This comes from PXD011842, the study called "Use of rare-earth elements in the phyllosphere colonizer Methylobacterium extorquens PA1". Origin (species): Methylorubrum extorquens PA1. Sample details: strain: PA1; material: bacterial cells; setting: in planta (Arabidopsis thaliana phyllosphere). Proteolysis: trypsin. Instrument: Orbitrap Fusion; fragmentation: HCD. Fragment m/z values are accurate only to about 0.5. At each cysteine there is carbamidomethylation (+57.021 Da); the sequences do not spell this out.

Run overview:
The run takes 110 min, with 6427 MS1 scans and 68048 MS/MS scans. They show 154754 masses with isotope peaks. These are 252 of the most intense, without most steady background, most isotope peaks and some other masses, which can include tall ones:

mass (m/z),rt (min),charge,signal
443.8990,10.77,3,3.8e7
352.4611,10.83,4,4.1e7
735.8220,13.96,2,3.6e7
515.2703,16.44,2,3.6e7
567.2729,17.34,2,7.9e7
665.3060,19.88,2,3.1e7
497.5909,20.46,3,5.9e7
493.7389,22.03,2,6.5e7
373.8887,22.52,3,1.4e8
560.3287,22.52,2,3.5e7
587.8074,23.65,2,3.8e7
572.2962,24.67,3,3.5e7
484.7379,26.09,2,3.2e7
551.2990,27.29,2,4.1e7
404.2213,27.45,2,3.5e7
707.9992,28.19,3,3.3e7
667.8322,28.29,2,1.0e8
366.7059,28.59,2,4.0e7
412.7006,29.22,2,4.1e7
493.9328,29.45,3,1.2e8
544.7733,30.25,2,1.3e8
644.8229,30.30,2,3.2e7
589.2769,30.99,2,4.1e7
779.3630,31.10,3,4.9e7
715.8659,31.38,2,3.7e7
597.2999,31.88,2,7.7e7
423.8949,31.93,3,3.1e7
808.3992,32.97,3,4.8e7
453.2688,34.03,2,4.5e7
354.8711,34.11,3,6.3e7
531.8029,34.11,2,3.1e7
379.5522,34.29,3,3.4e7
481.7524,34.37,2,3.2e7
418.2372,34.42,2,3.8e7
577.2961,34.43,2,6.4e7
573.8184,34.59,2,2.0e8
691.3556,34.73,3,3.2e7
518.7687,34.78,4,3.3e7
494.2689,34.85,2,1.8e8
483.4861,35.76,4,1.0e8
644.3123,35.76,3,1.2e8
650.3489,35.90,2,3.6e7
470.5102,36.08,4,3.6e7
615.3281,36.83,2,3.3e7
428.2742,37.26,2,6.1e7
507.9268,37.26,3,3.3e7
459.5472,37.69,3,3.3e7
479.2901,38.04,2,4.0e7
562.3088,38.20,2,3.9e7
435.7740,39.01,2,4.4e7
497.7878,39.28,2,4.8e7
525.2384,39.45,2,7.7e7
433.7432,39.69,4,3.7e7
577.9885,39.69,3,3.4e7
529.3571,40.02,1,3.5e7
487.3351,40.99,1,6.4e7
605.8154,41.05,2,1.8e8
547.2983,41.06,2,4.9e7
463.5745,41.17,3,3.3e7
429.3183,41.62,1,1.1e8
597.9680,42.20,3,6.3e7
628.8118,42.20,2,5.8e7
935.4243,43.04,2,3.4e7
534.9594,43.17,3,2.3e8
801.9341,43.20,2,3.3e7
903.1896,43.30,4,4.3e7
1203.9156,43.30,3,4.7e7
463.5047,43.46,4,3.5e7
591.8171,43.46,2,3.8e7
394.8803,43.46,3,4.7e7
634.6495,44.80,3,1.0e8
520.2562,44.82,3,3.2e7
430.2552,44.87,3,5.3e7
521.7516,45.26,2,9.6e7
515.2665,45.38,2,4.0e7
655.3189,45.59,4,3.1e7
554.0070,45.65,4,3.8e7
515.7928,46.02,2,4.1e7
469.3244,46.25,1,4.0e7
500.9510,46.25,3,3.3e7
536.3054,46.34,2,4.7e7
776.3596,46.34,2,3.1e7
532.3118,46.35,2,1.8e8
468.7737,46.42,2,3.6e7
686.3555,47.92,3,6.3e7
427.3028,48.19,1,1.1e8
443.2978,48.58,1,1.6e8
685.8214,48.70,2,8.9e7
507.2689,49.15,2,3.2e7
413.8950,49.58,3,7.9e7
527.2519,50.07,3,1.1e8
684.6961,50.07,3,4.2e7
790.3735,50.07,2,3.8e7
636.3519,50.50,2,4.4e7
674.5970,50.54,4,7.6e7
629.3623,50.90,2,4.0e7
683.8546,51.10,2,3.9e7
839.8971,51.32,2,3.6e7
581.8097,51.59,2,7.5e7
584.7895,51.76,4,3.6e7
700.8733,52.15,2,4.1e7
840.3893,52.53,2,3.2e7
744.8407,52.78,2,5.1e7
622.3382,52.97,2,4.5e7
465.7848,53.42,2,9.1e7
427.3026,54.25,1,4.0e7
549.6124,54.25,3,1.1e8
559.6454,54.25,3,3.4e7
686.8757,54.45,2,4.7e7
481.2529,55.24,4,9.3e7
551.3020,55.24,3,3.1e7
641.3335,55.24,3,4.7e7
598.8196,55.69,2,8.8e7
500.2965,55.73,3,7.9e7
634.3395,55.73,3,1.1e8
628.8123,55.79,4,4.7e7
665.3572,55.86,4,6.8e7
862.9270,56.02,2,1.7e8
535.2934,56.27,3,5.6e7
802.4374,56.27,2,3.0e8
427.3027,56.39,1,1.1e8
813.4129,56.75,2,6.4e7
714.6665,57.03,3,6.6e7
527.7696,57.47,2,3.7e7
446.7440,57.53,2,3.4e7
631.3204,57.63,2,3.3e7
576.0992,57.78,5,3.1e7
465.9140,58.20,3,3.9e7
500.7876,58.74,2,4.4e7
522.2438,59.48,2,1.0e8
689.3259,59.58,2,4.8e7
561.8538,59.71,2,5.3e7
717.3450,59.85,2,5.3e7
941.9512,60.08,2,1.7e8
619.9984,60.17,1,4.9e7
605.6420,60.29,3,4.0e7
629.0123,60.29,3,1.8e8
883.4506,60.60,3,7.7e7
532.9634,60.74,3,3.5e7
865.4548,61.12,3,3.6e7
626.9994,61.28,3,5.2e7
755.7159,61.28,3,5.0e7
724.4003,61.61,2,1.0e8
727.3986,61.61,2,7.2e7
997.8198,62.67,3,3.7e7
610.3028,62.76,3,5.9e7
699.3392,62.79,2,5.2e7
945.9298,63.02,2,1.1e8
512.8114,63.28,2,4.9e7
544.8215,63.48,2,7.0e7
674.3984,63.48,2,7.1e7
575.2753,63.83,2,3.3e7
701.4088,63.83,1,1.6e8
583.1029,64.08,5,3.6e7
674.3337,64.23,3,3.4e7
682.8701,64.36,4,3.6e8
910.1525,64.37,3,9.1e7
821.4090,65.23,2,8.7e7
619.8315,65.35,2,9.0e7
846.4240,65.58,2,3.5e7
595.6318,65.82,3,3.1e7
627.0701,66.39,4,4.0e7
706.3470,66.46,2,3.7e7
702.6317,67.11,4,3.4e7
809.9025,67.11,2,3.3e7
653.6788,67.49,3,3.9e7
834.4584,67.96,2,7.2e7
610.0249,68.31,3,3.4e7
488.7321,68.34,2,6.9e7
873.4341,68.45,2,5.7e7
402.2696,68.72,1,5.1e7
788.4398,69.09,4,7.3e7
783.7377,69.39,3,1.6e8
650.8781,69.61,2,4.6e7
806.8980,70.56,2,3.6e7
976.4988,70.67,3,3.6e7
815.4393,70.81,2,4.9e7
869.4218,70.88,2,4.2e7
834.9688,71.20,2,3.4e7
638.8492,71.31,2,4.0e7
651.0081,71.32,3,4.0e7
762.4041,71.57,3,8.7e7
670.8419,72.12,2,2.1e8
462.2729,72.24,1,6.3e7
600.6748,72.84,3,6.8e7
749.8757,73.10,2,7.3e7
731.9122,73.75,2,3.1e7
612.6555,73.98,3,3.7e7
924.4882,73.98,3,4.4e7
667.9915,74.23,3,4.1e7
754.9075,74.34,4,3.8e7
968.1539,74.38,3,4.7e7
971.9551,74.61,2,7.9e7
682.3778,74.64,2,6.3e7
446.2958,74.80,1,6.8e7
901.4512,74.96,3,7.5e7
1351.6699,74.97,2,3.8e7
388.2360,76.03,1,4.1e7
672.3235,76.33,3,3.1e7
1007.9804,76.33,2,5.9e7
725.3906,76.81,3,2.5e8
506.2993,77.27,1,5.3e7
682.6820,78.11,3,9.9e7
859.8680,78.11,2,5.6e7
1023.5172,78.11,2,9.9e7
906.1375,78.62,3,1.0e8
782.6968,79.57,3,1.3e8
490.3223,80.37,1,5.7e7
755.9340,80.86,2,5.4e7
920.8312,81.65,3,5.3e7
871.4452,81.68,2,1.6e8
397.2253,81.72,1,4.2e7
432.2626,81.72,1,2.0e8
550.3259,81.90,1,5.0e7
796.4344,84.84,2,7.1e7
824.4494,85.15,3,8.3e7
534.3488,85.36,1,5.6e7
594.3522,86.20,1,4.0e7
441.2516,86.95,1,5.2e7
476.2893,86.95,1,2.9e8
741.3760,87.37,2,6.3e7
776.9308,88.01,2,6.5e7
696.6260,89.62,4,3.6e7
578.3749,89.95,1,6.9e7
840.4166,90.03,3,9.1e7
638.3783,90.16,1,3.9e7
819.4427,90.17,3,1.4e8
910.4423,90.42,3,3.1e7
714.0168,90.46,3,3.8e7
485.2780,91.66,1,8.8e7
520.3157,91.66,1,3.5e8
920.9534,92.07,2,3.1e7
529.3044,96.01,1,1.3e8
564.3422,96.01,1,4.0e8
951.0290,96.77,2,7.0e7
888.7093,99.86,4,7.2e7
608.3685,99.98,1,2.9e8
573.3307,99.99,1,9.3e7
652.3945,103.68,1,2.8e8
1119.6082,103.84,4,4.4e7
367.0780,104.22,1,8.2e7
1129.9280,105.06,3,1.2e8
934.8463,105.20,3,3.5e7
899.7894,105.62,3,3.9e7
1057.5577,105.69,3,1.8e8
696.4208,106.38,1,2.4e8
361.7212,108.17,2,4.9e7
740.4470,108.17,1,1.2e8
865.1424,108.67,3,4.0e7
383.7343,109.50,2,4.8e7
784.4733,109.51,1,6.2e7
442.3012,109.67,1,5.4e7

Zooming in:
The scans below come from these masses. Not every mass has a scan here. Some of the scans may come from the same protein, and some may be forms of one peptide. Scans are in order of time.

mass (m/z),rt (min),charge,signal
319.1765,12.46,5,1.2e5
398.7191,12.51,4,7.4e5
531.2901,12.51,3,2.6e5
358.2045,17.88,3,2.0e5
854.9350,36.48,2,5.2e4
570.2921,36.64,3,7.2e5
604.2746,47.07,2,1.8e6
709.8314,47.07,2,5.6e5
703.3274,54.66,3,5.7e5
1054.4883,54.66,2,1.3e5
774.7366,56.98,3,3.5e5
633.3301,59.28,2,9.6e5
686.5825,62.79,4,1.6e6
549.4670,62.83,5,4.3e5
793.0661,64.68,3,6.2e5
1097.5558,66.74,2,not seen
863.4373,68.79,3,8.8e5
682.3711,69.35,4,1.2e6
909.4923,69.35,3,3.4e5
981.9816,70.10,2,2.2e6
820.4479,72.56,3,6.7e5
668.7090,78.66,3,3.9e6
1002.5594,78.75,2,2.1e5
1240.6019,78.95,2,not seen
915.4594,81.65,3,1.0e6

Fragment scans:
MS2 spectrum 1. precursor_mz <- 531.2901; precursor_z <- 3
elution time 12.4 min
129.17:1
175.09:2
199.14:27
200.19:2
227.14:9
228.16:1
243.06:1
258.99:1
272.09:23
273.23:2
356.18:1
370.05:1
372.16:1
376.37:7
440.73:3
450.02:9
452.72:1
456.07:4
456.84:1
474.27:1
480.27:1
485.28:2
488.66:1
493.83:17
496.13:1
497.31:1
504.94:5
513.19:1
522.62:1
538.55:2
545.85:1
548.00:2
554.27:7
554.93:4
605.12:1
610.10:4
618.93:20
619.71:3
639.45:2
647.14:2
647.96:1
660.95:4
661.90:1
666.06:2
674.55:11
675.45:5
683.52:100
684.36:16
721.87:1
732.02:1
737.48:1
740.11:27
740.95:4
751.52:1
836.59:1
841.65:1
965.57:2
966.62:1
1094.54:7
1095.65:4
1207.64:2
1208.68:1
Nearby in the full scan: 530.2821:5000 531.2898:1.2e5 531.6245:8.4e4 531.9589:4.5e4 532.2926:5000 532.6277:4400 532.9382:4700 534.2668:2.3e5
Candidate: IIEEVKEGRHEPR
P(correct): 99%
Fragment assignments: y2 272.09, y6(2+) 376.37, y8(2+) 504.94, y9(2+) 554.27, y10(2+) 618.93, y11(2+) 683.52, y11(3+) 456.07, y12(2+) 740.11, y12(3+) 493.83, b2 227.14, b8(2+) 450.02, b11(2+) 660.95, y11-18(2+) 674.55, a2 199.14

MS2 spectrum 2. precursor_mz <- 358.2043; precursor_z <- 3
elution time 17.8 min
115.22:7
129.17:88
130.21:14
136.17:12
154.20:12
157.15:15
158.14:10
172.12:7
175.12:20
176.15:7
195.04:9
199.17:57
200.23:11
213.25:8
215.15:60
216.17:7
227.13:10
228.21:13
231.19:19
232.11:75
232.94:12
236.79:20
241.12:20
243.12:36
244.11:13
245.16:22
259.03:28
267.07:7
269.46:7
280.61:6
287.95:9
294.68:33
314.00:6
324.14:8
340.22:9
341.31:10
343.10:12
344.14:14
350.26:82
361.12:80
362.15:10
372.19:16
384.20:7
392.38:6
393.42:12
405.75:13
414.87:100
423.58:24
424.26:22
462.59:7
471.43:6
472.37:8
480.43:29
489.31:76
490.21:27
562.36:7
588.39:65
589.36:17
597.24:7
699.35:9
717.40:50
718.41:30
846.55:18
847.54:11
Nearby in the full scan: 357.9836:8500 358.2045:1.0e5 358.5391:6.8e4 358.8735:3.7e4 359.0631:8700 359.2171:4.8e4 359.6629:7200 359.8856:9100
Relative to scan 1, this peptide measures about 519.26 Da lighter. Recurring here: scan 1's b2. Moved by the same mass, divided by the ion's charge: scan 1's y8(2+) to 245.16 (y4(2+) here), y9(2+) to 294.68 (y5(2+) here), y11(2+) to 423.58 (y7(2+) here), y12(2+) to 480.43 (y8(2+) here).
Candidate: IIEEVKEGR
P(correct): 99%
Fragment assignments: y1 175.12, y2 232.11, y3 361.12, y4 489.31, y4(2+) 245.16, y5 588.39, y5(2+) 294.68, y6 717.40, y7 846.55, y7(2+) 423.58, y8(2+) 480.43, b2 227.13, b4(2+) 243.12, y1-18 157.15, y2-17 215.15, y3-17 344.14, y6-18 699.35, a2 199.17, y3 isotope 362.15, y4 isotope 490.21, y5 isotope 589.36, y6 isotope 718.41, y7 isotope 847.54

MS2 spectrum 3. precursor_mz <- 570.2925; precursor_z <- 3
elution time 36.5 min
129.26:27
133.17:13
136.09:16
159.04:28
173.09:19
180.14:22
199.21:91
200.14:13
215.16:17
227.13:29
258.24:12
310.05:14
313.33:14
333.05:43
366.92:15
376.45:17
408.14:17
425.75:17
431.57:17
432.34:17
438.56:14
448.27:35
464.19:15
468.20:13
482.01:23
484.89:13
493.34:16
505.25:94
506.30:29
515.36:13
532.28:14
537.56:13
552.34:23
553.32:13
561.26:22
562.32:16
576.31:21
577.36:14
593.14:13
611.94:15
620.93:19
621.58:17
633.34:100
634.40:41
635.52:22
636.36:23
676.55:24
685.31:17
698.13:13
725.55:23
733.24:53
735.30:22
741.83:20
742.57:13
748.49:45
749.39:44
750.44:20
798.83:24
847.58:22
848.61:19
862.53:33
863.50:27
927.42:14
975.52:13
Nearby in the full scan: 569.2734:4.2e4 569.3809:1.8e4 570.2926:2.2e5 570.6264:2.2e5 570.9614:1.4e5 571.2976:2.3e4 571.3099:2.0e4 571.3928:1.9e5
Candidate: LLLEHGAQVDGAGDGTR
P(correct): 99%
Fragment assignments: y3 333.05, y4 448.27, y5 505.25, y6 576.31, y7 633.34, y8 748.49, y9 847.58, y10 975.52, y12(2+) 552.34, y13(2+) 620.93, y14(2+) 685.31, y15(2+) 741.83, y16(2+) 798.83, b2 227.13, b8 862.53, y2-18 258.24, a2 199.21, y5 isotope 506.30, y7 isotope 634.40

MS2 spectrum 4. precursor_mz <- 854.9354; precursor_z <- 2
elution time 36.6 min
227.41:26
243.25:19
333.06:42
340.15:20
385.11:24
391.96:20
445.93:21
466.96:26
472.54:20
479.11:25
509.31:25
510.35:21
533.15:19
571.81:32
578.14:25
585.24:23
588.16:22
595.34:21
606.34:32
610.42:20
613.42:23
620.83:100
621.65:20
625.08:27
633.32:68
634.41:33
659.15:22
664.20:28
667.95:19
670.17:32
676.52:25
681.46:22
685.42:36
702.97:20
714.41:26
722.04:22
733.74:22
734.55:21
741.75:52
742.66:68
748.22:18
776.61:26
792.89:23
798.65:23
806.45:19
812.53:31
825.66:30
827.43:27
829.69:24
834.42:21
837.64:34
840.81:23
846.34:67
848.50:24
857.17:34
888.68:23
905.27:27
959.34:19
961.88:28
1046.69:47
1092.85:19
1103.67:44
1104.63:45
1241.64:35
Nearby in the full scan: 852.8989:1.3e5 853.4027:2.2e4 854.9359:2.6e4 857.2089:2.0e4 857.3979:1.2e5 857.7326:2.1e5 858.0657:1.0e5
The same neutral mass as scan 3, in a different charge state and at about the same time. Shared peaks include that scan's b2, y3, y7, y8, y13(2+), y14(2+) and y16(2+).
Candidate: LLLEHGAQVDGAGDGTR
P(correct): 99%
Fragment assignments: y3 333.06, y7 633.32, y8 748.22, y11 1046.69, y12 1103.67, y13(2+) 620.83, y14(2+) 685.42, y16(2+) 798.65, b2 227.41, b3 340.15, b5 606.34, p-18(2+) 846.34, y7 isotope 634.41

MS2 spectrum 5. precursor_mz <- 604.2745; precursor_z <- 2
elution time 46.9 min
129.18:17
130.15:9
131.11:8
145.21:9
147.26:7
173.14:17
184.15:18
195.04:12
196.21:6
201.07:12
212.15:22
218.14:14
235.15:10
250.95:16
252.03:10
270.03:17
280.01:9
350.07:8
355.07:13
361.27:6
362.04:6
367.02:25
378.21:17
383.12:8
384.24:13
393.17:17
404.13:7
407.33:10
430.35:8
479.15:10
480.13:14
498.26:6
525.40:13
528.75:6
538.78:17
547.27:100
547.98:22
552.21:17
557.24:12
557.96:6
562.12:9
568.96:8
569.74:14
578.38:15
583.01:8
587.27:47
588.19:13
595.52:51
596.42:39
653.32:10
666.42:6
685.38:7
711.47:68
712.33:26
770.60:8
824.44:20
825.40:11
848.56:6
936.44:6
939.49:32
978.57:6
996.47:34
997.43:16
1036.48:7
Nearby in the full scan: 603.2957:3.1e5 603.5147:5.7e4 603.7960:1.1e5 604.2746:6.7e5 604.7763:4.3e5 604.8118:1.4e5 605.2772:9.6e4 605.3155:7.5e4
Candidate: NPGDLDAFCAK
P(correct): 99%
Fragment assignments: y1 147.26, y2 218.14, y3 378.21, y4 525.40, y6 711.47, y7 824.44, y8 939.49, y9 996.47, y10(2+) 547.27, b2 212.15, b4 384.24, y1-18 129.18, y3-17 361.27, y9-18 978.57, b2-17 195.04, b7-17 666.42, a2 184.15, p-18(2+) 595.52, y6 isotope 712.33, y7 isotope 825.40, y9 isotope 997.43

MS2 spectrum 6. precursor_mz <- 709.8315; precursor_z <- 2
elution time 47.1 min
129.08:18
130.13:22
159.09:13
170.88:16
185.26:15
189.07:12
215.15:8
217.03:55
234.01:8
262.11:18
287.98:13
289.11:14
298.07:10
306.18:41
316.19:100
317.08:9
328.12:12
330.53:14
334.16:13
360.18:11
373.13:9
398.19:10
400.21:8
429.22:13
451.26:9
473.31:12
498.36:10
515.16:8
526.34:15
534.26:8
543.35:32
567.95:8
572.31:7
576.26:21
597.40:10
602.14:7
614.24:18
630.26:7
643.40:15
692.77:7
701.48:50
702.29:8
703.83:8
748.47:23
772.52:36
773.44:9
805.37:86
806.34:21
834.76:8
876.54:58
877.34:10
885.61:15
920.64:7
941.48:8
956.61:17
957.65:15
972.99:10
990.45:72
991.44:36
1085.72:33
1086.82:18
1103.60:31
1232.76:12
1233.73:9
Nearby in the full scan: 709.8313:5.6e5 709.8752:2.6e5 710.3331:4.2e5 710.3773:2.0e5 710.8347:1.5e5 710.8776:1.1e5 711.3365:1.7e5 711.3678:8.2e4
Candidate: TDVINAGGDWQDK
P(correct): 99%
Fragment assignments: y2 262.11, y4 576.26, y6 748.47, y7 805.37, y8 876.54, y9 990.45, y10 1103.60, y11(2+) 602.14, b2 217.03, b3 316.19, b4 429.22, b5 543.35, b6 614.24, y1-18 129.08, y1-17 130.13, y3-17 373.13, b3-18 298.07, b5-17 526.34, b6-17 597.40, a2 189.07, a5 515.16, W immonium 159.09, y7 isotope 806.34, y9 isotope 991.44

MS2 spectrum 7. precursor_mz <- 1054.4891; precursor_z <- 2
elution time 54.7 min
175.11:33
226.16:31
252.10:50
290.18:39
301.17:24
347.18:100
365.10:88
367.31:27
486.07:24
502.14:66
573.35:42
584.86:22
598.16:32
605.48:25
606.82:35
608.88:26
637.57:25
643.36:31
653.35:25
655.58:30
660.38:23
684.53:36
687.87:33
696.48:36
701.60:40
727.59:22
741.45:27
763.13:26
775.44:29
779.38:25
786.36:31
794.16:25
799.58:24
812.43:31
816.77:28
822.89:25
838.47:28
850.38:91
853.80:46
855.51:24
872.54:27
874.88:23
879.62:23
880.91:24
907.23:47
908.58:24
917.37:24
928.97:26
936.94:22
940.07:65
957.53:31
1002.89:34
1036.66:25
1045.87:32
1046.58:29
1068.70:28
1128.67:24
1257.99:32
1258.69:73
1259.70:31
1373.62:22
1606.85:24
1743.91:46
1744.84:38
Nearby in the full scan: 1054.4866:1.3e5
Candidate: HNLPSGEDPEQFALAPDDR
P(correct): 90%
Fragment assignments: y1 175.11, y2 290.18, y4 502.14, y5 573.35, y11 1258.69, y12 1373.62, y16 1743.91, y16(2+) 872.54, y17(2+) 928.97, b2 252.10, b3 365.10, b8 850.38, b15 1606.85, b3-18 347.18, p-18(2+) 1045.87, y11 isotope 1259.70, y16 isotope 1744.84

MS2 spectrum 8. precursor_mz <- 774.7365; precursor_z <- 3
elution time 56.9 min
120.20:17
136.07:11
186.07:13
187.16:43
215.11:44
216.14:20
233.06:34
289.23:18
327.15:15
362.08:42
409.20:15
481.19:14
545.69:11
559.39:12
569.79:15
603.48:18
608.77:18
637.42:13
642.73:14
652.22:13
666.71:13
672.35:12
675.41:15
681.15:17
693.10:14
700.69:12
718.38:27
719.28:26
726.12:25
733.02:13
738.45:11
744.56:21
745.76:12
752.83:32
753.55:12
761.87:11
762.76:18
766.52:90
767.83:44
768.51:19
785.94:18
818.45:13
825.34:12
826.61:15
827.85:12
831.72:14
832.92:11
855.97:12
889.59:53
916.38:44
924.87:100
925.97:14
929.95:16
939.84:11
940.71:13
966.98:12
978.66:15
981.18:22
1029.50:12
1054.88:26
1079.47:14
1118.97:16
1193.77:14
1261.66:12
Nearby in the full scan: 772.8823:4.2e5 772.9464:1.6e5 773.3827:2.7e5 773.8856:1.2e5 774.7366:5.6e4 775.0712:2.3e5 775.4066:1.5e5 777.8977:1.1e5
Candidate: TLFIANEENATTTVVDAQTRK
P(correct): 99%
Fragment assignments: y5 603.48, y6 718.38, y7(2+) 409.20, y8 916.38, y14(2+) 767.83, y17(2+) 924.87, y18(2+) 981.18, y19(2+) 1054.88, b2 215.11, b3 362.08, b14(2+) 753.55, b14-18(2+) 744.56, b20-18(2+) 1079.47, a2 187.16, F immonium 120.20

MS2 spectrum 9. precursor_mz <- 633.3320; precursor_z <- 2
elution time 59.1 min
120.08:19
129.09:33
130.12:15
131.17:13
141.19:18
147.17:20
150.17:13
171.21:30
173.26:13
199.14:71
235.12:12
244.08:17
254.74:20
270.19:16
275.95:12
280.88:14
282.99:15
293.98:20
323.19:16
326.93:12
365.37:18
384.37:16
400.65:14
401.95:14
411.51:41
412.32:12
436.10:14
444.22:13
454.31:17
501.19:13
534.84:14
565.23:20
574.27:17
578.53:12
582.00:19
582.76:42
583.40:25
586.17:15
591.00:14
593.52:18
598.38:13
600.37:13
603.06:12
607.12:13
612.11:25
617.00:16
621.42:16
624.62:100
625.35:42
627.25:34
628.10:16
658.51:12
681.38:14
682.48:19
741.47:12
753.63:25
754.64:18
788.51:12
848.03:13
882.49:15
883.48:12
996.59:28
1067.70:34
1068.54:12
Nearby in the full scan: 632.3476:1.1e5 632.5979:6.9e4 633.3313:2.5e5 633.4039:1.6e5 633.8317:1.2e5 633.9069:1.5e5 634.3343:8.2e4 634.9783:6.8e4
Candidate: TPANEAFVAAFK
P(correct): 99%
Fragment assignments: y1 147.17, y3 365.37, y6 682.48, y7 753.63, y8 882.49, y9 996.59, y10 1067.70, y11(2+) 582.76, b2 199.14, b3 270.19, b4 384.37, y1-18 129.09, a2 171.21, p-18(2+) 624.62, F immonium 120.08, y10 isotope 1068.54

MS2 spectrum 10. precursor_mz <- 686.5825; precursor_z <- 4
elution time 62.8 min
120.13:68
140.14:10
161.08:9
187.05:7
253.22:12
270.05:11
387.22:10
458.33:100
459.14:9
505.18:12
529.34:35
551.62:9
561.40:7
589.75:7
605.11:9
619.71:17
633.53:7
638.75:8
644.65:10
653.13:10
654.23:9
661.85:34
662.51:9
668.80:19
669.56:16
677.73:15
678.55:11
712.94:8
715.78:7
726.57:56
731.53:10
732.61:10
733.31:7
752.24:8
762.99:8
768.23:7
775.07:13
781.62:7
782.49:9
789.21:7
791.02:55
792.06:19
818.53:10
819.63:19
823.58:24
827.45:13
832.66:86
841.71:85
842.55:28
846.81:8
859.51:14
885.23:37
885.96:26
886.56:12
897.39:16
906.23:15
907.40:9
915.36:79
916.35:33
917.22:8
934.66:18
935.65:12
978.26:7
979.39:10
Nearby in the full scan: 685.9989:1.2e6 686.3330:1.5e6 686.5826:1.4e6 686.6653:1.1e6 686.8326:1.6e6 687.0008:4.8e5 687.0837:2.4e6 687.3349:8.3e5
Candidate: DHKDERLDEALEETFPSSDPVSVK
P(correct): 99%
Fragment assignments: y5 529.34, y7 731.53, y8 818.53, y9 915.36, y9(2+) 458.33, y14(2+) 768.23, b2 253.22, b8(2+) 505.18, b11(2+) 661.85, b12(2+) 726.57, b13(2+) 791.02, b14(2+) 841.71, y9-18 897.39, b14-18(2+) 832.66, F immonium 120.13, y9 isotope 916.35

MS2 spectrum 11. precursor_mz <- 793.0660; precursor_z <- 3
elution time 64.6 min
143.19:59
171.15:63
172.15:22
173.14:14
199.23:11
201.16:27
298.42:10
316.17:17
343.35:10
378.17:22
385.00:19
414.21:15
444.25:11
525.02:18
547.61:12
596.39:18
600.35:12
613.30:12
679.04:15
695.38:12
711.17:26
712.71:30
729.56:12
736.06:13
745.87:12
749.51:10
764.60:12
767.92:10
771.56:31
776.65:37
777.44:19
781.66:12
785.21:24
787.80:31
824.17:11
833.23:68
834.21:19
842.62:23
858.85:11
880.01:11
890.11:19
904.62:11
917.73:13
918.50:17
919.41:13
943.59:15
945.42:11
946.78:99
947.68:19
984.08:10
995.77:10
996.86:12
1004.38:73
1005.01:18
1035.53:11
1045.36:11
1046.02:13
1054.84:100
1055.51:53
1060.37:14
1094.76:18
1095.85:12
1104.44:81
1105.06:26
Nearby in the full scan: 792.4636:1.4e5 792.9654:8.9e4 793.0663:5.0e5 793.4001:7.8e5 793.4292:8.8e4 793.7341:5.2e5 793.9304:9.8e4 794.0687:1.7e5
Candidate: AVVTDGGIITSRNPGDLDAFCAK
P(correct): 99%
Fragment assignments: y3 378.17, y5 596.39, y6 711.17, y14(2+) 776.65, y15(2+) 833.23, y18(2+) 946.78, y19(2+) 1004.38, y20(2+) 1054.84, y21(2+) 1104.44, b2 171.15, b7 600.35, b8-18 695.38, a2 143.19, y7 or y15-18(2+) 824.17

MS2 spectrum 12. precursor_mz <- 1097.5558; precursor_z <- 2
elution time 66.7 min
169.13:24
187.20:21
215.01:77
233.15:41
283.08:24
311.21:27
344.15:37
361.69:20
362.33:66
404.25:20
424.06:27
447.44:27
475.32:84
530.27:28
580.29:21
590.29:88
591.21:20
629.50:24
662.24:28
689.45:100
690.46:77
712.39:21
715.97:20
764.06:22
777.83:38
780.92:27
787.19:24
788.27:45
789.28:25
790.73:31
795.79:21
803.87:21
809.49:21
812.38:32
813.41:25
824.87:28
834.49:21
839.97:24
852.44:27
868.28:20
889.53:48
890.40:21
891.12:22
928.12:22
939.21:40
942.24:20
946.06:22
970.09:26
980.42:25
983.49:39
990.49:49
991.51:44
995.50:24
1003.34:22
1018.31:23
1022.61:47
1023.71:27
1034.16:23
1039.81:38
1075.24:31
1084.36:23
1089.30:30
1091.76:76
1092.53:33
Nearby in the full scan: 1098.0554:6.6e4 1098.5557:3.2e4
Against scan 8, this peptide measures about 128.09 Da lighter. The peaks in common include that scan's b2 and b3. Shifted by that mass: scan 8's y6 to 590.29 (y5 here), y8 to 788.27 (y7 here).
Candidate: TLFIANEENATTTVVDAQTR
P(correct): 99%
Fragment assignments: y3 404.25, y5 590.29, y6 689.45, y7 788.27, y8 889.53, y9 990.49, y10 1091.76, y15(2+) 824.87, b2 215.01, b3 362.33, b3-18 344.15, a2 187.20, a4 447.44, y4 or b4 475.32, y5 isotope 591.21

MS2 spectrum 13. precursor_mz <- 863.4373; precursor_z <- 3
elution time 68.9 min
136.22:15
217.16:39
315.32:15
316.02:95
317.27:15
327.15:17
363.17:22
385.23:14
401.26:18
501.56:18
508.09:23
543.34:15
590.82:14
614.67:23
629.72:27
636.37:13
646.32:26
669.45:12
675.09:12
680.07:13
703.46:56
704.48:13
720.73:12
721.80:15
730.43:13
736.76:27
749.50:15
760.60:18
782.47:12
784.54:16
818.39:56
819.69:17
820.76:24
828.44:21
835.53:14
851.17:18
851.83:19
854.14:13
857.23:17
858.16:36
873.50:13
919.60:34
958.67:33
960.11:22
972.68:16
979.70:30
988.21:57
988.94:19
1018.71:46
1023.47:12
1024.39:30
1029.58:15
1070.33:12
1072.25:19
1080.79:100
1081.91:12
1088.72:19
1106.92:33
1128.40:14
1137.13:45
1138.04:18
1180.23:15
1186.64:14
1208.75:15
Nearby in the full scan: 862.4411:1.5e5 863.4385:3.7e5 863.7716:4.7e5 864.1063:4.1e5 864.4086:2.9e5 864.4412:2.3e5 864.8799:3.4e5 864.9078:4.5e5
Against scan 6, the neutral mass is about 1169.64 Da heavier. Shared peaks include scan 6's b2, b3 and b5. Moved by the same mass, divided by the ion's charge: that scan's y11(2+) to 1186.64 (y23(2+) here).
Candidate: TDVINAGGDWQDKAVVTDGGIITSR
P(correct): 99%
Fragment assignments: y3 363.17, y6 646.32, y7 703.46, y8 818.39, y9 919.60, y10 1018.71, y16(2+) 873.50, y19(2+) 988.21, y20(2+) 1023.47, y21(2+) 1080.79, y22(2+) 1137.13, y23(2+) 1186.64, b2 217.16, b3 316.02, b5 543.34, b10 1029.58, b14(2+) 736.76, b16(2+) 835.53, y7 isotope 704.48

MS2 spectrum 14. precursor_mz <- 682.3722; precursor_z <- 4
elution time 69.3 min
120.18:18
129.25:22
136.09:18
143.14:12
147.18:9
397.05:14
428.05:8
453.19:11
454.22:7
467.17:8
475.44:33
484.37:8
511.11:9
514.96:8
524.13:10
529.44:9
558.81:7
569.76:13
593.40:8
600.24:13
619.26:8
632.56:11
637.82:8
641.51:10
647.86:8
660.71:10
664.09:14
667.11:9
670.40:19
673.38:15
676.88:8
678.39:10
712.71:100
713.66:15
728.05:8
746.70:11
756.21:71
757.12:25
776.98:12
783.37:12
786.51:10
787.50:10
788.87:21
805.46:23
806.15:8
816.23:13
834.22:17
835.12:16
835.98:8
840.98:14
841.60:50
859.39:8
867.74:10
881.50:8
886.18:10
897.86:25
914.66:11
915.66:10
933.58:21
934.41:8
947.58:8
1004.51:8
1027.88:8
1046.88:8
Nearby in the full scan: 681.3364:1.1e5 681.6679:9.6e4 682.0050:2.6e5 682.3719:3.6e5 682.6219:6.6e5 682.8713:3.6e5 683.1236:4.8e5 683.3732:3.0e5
Candidate: AGSFEVDKVIAVSPGLEIKDAPEGAVK
P(correct): 98%
Fragment assignments: y1 147.18, y6 600.24, y8 786.51, y9 914.66, y13(2+) 664.09, y14(2+) 712.71, y14(3+) 475.44, y15(2+) 756.21, y16(2+) 805.46, y17(2+) 840.98, b8 834.22, b9 933.58, b9(2+) 467.17, b10(2+) 524.13, b19(3+) 647.86, b16-18(2+) 776.98, b2 or y1-18 129.25, y18(2+) or b18-18(2+) 897.86, F immonium 120.18, b9 isotope 934.41

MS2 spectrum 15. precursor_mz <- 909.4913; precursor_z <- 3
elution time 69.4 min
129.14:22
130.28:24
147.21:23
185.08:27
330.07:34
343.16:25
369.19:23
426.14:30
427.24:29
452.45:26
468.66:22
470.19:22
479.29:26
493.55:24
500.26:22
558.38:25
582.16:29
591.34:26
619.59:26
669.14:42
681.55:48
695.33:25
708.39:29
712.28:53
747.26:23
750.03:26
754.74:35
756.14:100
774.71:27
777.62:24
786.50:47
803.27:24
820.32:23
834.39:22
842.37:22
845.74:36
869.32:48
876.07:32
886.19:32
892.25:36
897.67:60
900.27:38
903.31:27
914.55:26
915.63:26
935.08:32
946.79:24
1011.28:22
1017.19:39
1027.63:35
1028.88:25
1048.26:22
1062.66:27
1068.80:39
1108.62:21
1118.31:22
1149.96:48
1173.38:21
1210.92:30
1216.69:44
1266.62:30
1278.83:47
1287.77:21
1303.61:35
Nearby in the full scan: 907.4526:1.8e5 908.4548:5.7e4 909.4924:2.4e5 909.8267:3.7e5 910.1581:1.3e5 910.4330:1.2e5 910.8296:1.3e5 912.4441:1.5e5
Same neutral mass as scan 14, at another charge and at about the same time. Shared peaks include that scan's b8, y1, y8, y9, y14(2+) and y15(2+).
Candidate: AGSFEVDKVIAVSPGLEIKDAPEGAVK
P(correct): 99%
Fragment assignments: y1 147.21, y8 786.50, y9 914.55, y10 1027.63, y14(2+) 712.28, y15(2+) 756.14, y18(2+) 897.67, y20(2+) 1011.28, y21(2+) 1068.80, y22(2+) 1118.31, y26(3+) 886.19, b2 129.14, b6 591.34, b8 834.39, b12 1216.69, b13 1303.61

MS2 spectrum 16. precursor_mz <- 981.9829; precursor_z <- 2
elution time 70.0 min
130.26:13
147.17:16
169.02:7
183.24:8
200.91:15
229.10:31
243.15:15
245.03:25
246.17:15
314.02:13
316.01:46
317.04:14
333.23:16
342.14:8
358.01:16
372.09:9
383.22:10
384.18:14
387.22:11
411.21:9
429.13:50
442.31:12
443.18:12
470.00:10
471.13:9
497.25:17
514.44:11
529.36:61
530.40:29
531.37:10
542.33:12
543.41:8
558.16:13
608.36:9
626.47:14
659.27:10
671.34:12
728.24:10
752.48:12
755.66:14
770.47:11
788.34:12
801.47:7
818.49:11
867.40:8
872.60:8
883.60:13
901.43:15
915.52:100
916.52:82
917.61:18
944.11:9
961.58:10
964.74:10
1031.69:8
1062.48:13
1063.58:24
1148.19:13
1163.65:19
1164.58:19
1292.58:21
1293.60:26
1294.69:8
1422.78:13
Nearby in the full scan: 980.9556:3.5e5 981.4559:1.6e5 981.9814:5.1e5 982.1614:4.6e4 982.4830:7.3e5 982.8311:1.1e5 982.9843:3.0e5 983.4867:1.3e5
Against scan 10, the neutral mass is about 780.35 Da lighter. Recurring here: that scan's y5, y8 and y9.
Candidate: LDEALEETFPSSDPVSVK
P(correct): 99%
Fragment assignments: y1 147.17, y2 246.17, y3 333.23, y5 529.36, y8 818.49, y9 915.52, y10 1062.48, y11 1163.65, y12 1292.58, b2 229.10, b4 429.13, b5 542.33, b6 671.34, b8 901.43, y6-18 626.47, y8-17 801.47, b4-18 411.21, y5 isotope 530.40

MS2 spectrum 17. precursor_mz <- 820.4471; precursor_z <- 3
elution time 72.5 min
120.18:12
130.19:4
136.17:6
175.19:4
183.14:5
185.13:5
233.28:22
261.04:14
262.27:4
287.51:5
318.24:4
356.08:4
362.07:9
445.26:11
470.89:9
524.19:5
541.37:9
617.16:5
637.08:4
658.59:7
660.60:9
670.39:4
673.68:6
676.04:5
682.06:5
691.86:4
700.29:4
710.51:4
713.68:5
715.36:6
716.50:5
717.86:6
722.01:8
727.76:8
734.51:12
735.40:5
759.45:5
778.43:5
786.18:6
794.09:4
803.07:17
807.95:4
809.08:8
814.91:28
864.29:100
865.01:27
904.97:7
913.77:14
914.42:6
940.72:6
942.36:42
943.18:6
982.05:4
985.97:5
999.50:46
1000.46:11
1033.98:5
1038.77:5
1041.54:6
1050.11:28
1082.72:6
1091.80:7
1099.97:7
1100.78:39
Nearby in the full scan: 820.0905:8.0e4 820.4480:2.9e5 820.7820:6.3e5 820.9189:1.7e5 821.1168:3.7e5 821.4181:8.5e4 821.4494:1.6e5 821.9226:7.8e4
Candidate: LFTTNGVSGDVTVIDVATQRPIR
P(correct): 99%
Fragment assignments: y1 175.19, y4 541.37, y8 940.72, y8(2+) 470.89, y13(2+) 734.51, y16(2+) 864.29, y17(2+) 913.77, y18(2+) 942.36, y19(2+) 999.50, y21(2+) 1099.97, b2 261.04, b3 362.07, b4-18 445.26, b7-18 715.36, a2 233.28, F immonium 120.18

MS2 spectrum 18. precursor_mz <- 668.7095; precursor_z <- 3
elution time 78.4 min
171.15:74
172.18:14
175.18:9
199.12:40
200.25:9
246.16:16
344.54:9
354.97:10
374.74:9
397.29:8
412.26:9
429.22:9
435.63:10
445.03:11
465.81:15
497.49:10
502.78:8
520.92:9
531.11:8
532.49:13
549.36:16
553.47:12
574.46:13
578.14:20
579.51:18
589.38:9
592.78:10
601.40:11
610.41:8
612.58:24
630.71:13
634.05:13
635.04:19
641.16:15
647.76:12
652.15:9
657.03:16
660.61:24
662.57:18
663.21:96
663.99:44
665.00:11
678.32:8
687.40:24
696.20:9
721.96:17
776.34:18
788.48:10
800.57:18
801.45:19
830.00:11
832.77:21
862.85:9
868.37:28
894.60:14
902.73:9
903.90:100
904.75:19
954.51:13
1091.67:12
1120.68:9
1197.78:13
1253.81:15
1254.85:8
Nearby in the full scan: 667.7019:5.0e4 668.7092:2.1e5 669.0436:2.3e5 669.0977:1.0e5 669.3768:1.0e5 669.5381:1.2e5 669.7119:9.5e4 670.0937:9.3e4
Candidate: VVAAICHGPWLLIEAGAVK
P(correct): 99%
Fragment assignments: y2 246.16, y7 687.40, y8 800.57, y12 1253.81, y13(2+) 696.20, y15(2+) 832.77, y17(2+) 903.90, b2 199.12, b10 1091.67, a2 171.15, y12 isotope 1254.85

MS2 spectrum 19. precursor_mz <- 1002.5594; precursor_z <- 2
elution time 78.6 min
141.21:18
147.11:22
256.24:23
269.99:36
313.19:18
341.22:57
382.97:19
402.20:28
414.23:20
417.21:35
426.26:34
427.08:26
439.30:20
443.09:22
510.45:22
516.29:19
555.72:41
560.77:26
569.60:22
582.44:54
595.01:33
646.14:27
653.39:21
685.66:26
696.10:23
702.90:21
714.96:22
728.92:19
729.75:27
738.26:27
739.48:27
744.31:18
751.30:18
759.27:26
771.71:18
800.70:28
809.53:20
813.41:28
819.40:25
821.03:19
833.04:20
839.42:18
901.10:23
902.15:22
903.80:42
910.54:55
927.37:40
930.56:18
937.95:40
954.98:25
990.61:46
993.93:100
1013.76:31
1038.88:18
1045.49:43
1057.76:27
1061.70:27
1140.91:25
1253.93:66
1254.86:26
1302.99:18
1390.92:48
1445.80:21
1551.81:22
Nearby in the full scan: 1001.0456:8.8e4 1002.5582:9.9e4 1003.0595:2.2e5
Same neutral mass as scan 18, at another charge and at about the same time. Recurring here: that scan's y8, y12, y13(2+) and y17(2+).
Candidate: VVAAICHGPWLLIEAGAVK
P(correct): 90%
Fragment assignments: y1 147.11, y8 800.70, y12 1253.93, y13 1390.92, y13(2+) 696.10, y17(2+) 903.80, b4 341.22, b7 751.30, a4 313.19, p-18(2+) 993.93, y12 isotope 1254.86

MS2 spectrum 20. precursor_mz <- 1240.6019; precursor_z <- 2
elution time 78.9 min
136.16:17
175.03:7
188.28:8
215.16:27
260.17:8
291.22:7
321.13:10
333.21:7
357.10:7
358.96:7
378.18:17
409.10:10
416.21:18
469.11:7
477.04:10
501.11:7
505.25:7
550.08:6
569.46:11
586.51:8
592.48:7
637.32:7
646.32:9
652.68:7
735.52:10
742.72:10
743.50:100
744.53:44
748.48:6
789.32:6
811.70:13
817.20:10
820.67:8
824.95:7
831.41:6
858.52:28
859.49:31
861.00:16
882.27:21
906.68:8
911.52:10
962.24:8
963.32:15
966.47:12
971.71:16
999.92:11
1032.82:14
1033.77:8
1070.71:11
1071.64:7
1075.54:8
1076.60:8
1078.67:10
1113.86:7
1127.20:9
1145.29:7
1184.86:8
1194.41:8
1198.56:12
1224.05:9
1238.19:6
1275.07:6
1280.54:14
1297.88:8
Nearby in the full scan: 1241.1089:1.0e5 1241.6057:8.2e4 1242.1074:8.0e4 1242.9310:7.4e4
Candidate: TLYVCASDSDAVQVIDPETGALR
P(correct): 99%
Fragment assignments: y1 175.03, y4 416.21, y6 646.32, y7 743.50, y8 858.52, y9 971.71, y10 1070.71, y11 1198.56, y12 1297.88, y14(2+) 742.72, b2 215.16, b3 378.18, b4 477.04, b5 637.32, Y immonium 136.16, y7 isotope 744.53, y10 isotope 1071.64

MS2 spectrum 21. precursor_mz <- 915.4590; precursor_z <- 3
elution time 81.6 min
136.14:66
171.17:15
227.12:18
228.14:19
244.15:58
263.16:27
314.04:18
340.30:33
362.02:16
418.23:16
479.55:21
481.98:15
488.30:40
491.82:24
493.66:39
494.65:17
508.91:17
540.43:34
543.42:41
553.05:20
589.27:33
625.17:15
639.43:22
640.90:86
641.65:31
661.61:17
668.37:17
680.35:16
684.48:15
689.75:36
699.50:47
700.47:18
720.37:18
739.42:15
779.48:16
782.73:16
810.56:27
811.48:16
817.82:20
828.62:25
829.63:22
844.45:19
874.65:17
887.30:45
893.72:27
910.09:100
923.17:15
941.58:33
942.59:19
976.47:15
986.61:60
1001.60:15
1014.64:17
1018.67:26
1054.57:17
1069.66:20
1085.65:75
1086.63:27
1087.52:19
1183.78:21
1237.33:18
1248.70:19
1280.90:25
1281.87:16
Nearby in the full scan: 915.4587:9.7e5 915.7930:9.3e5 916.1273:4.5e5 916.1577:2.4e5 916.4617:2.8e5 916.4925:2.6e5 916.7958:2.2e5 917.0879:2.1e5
Candidate: ARPDGQFDVVYESPELIEPNPFPK
P(correct): 99%
Fragment assignments: y2 244.15, y4 488.30, y6 699.50, y7 828.62, y8 941.58, y9 1054.57, y10 1183.78, y11 1280.90, y11(2+) 640.90, y12(2+) 684.48, b2 228.14, b8 887.30, b9 986.61, b9(2+) 493.66, b10 1085.65, b10(2+) 543.42, b11 1248.70, b12(2+) 689.75, y7-18 810.56, b16-18(2+) 893.72, b18-18(2+) 1014.64, b11(2+) or b6 625.17, Y immonium 136.14, y6 isotope 700.47, y7-18 isotope 811.48, y8 isotope 942.59, b10 isotope 1086.63, y11 isotope 1281.87

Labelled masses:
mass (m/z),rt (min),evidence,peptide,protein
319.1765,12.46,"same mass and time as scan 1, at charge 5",IIEEVKEGRHEPR,Type 1 glutamine amidotransferase (A0AAX3WKA5)
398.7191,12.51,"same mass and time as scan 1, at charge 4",IIEEVKEGRHEPR,Type 1 glutamine amidotransferase (A0AAX3WKA5)
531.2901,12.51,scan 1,IIEEVKEGRHEPR,Type 1 glutamine amidotransferase (A0AAX3WKA5)
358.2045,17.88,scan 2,IIEEVKEGR,Type 1 glutamine amidotransferase (A0AAX3WKA5)
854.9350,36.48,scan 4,LLLEHGAQVDGAGDGTR,Ankyrin repeat domain-containing protein (A0AAX3WF96)
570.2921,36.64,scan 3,LLLEHGAQVDGAGDGTR,Ankyrin repeat domain-containing protein (A0AAX3WF96)
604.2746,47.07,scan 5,NPGDLDAFCAK,Type 1 glutamine amidotransferase (A0AAX3WKA5)
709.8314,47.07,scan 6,TDVINAGGDWQDK,Type 1 glutamine amidotransferase (A0AAX3WKA5)
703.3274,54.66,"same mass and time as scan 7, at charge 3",HNLPSGEDPEQFALAPDDR,YNCE-like beta-propeller domain-containing protein (A0A2N9AVI3)
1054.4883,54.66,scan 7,HNLPSGEDPEQFALAPDDR,YNCE-like beta-propeller domain-containing protein (A0A2N9AVI3)
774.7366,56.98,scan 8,TLFIANEENATTTVVDAQTRK,YNCE-like beta-propeller domain-containing protein (A0A2N9AVI3)
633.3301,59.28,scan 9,TPANEAFVAAFK,fmdD
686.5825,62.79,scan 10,DHKDERLDEALEETFPSSDPVSVK,Uncharacterized protein (A0A1P8QUT6)
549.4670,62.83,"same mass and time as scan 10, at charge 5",DHKDERLDEALEETFPSSDPVSVK,Uncharacterized protein (A0A1P8QUT6)
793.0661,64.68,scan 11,AVVTDGGIITSRNPGDLDAFCAK,Type 1 glutamine amidotransferase (A0AAX3WKA5)
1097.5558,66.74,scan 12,TLFIANEENATTTVVDAQTR,YNCE-like beta-propeller domain-containing protein (A0A2N9AVI3)
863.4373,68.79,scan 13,TDVINAGGDWQDKAVVTDGGIITSR,Type 1 glutamine amidotransferase (A0AAX3WKA5)
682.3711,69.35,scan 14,AGSFEVDKVIAVSPGLEIKDAPEGAVK,fmdD
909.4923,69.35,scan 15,AGSFEVDKVIAVSPGLEIKDAPEGAVK,fmdD
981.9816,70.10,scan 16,LDEALEETFPSSDPVSVK,Uncharacterized protein (A0A1P8QUT6)
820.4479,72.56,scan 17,LFTTNGVSGDVTVIDVATQRPIR,YNCE-like beta-propeller domain-containing protein (A0A2N9AVI3)
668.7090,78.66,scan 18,VVAAICHGPWLLIEAGAVK,Type 1 glutamine amidotransferase (A0AAX3WKA5)
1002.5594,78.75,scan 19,VVAAICHGPWLLIEAGAVK,Type 1 glutamine amidotransferase (A0AAX3WKA5)
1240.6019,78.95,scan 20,TLYVCASDSDAVQVIDPETGALR,YNCE-like beta-propeller domain-containing protein (A0A2N9AVI3)
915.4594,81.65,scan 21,ARPDGQFDVVYESPELIEPNPFPK,fmdD

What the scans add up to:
- Scans 1, 2, 5, 6, 11, 13, 18 and 19: 7 peptides of Type 1 glutamine amidotransferase (KEC54_04405, A0AAX3WKA5, Methylorubrum extorquens). These scans cover residues 110-128 and 140-188 of its 192 residues.
- Scans 7, 8, 12, 17 and 20: 5 peptides of YNCE-like beta-propeller domain-containing protein (TK0001_4737, A0A2N9AVI3, Methylorubrum extorquens). These scans cover residues 94-156 and 313-335 of its 362 residues.
- Scans 9, 14, 15 and 21: 3 peptides of Short-chain amide-urea binding porin (fmdD, A0A2N9AVZ9, Methylorubrum extorquens). These scans cover residues 304-315, 345-371 and 387-410 of its 413 residues.
- Scans 10 and 16: 2 peptides of Uncharacterized protein (KEC54_12590, A0A1P8QUT6, Methylorubrum extorquens). These scans cover residues 37-60 of its 63 residues.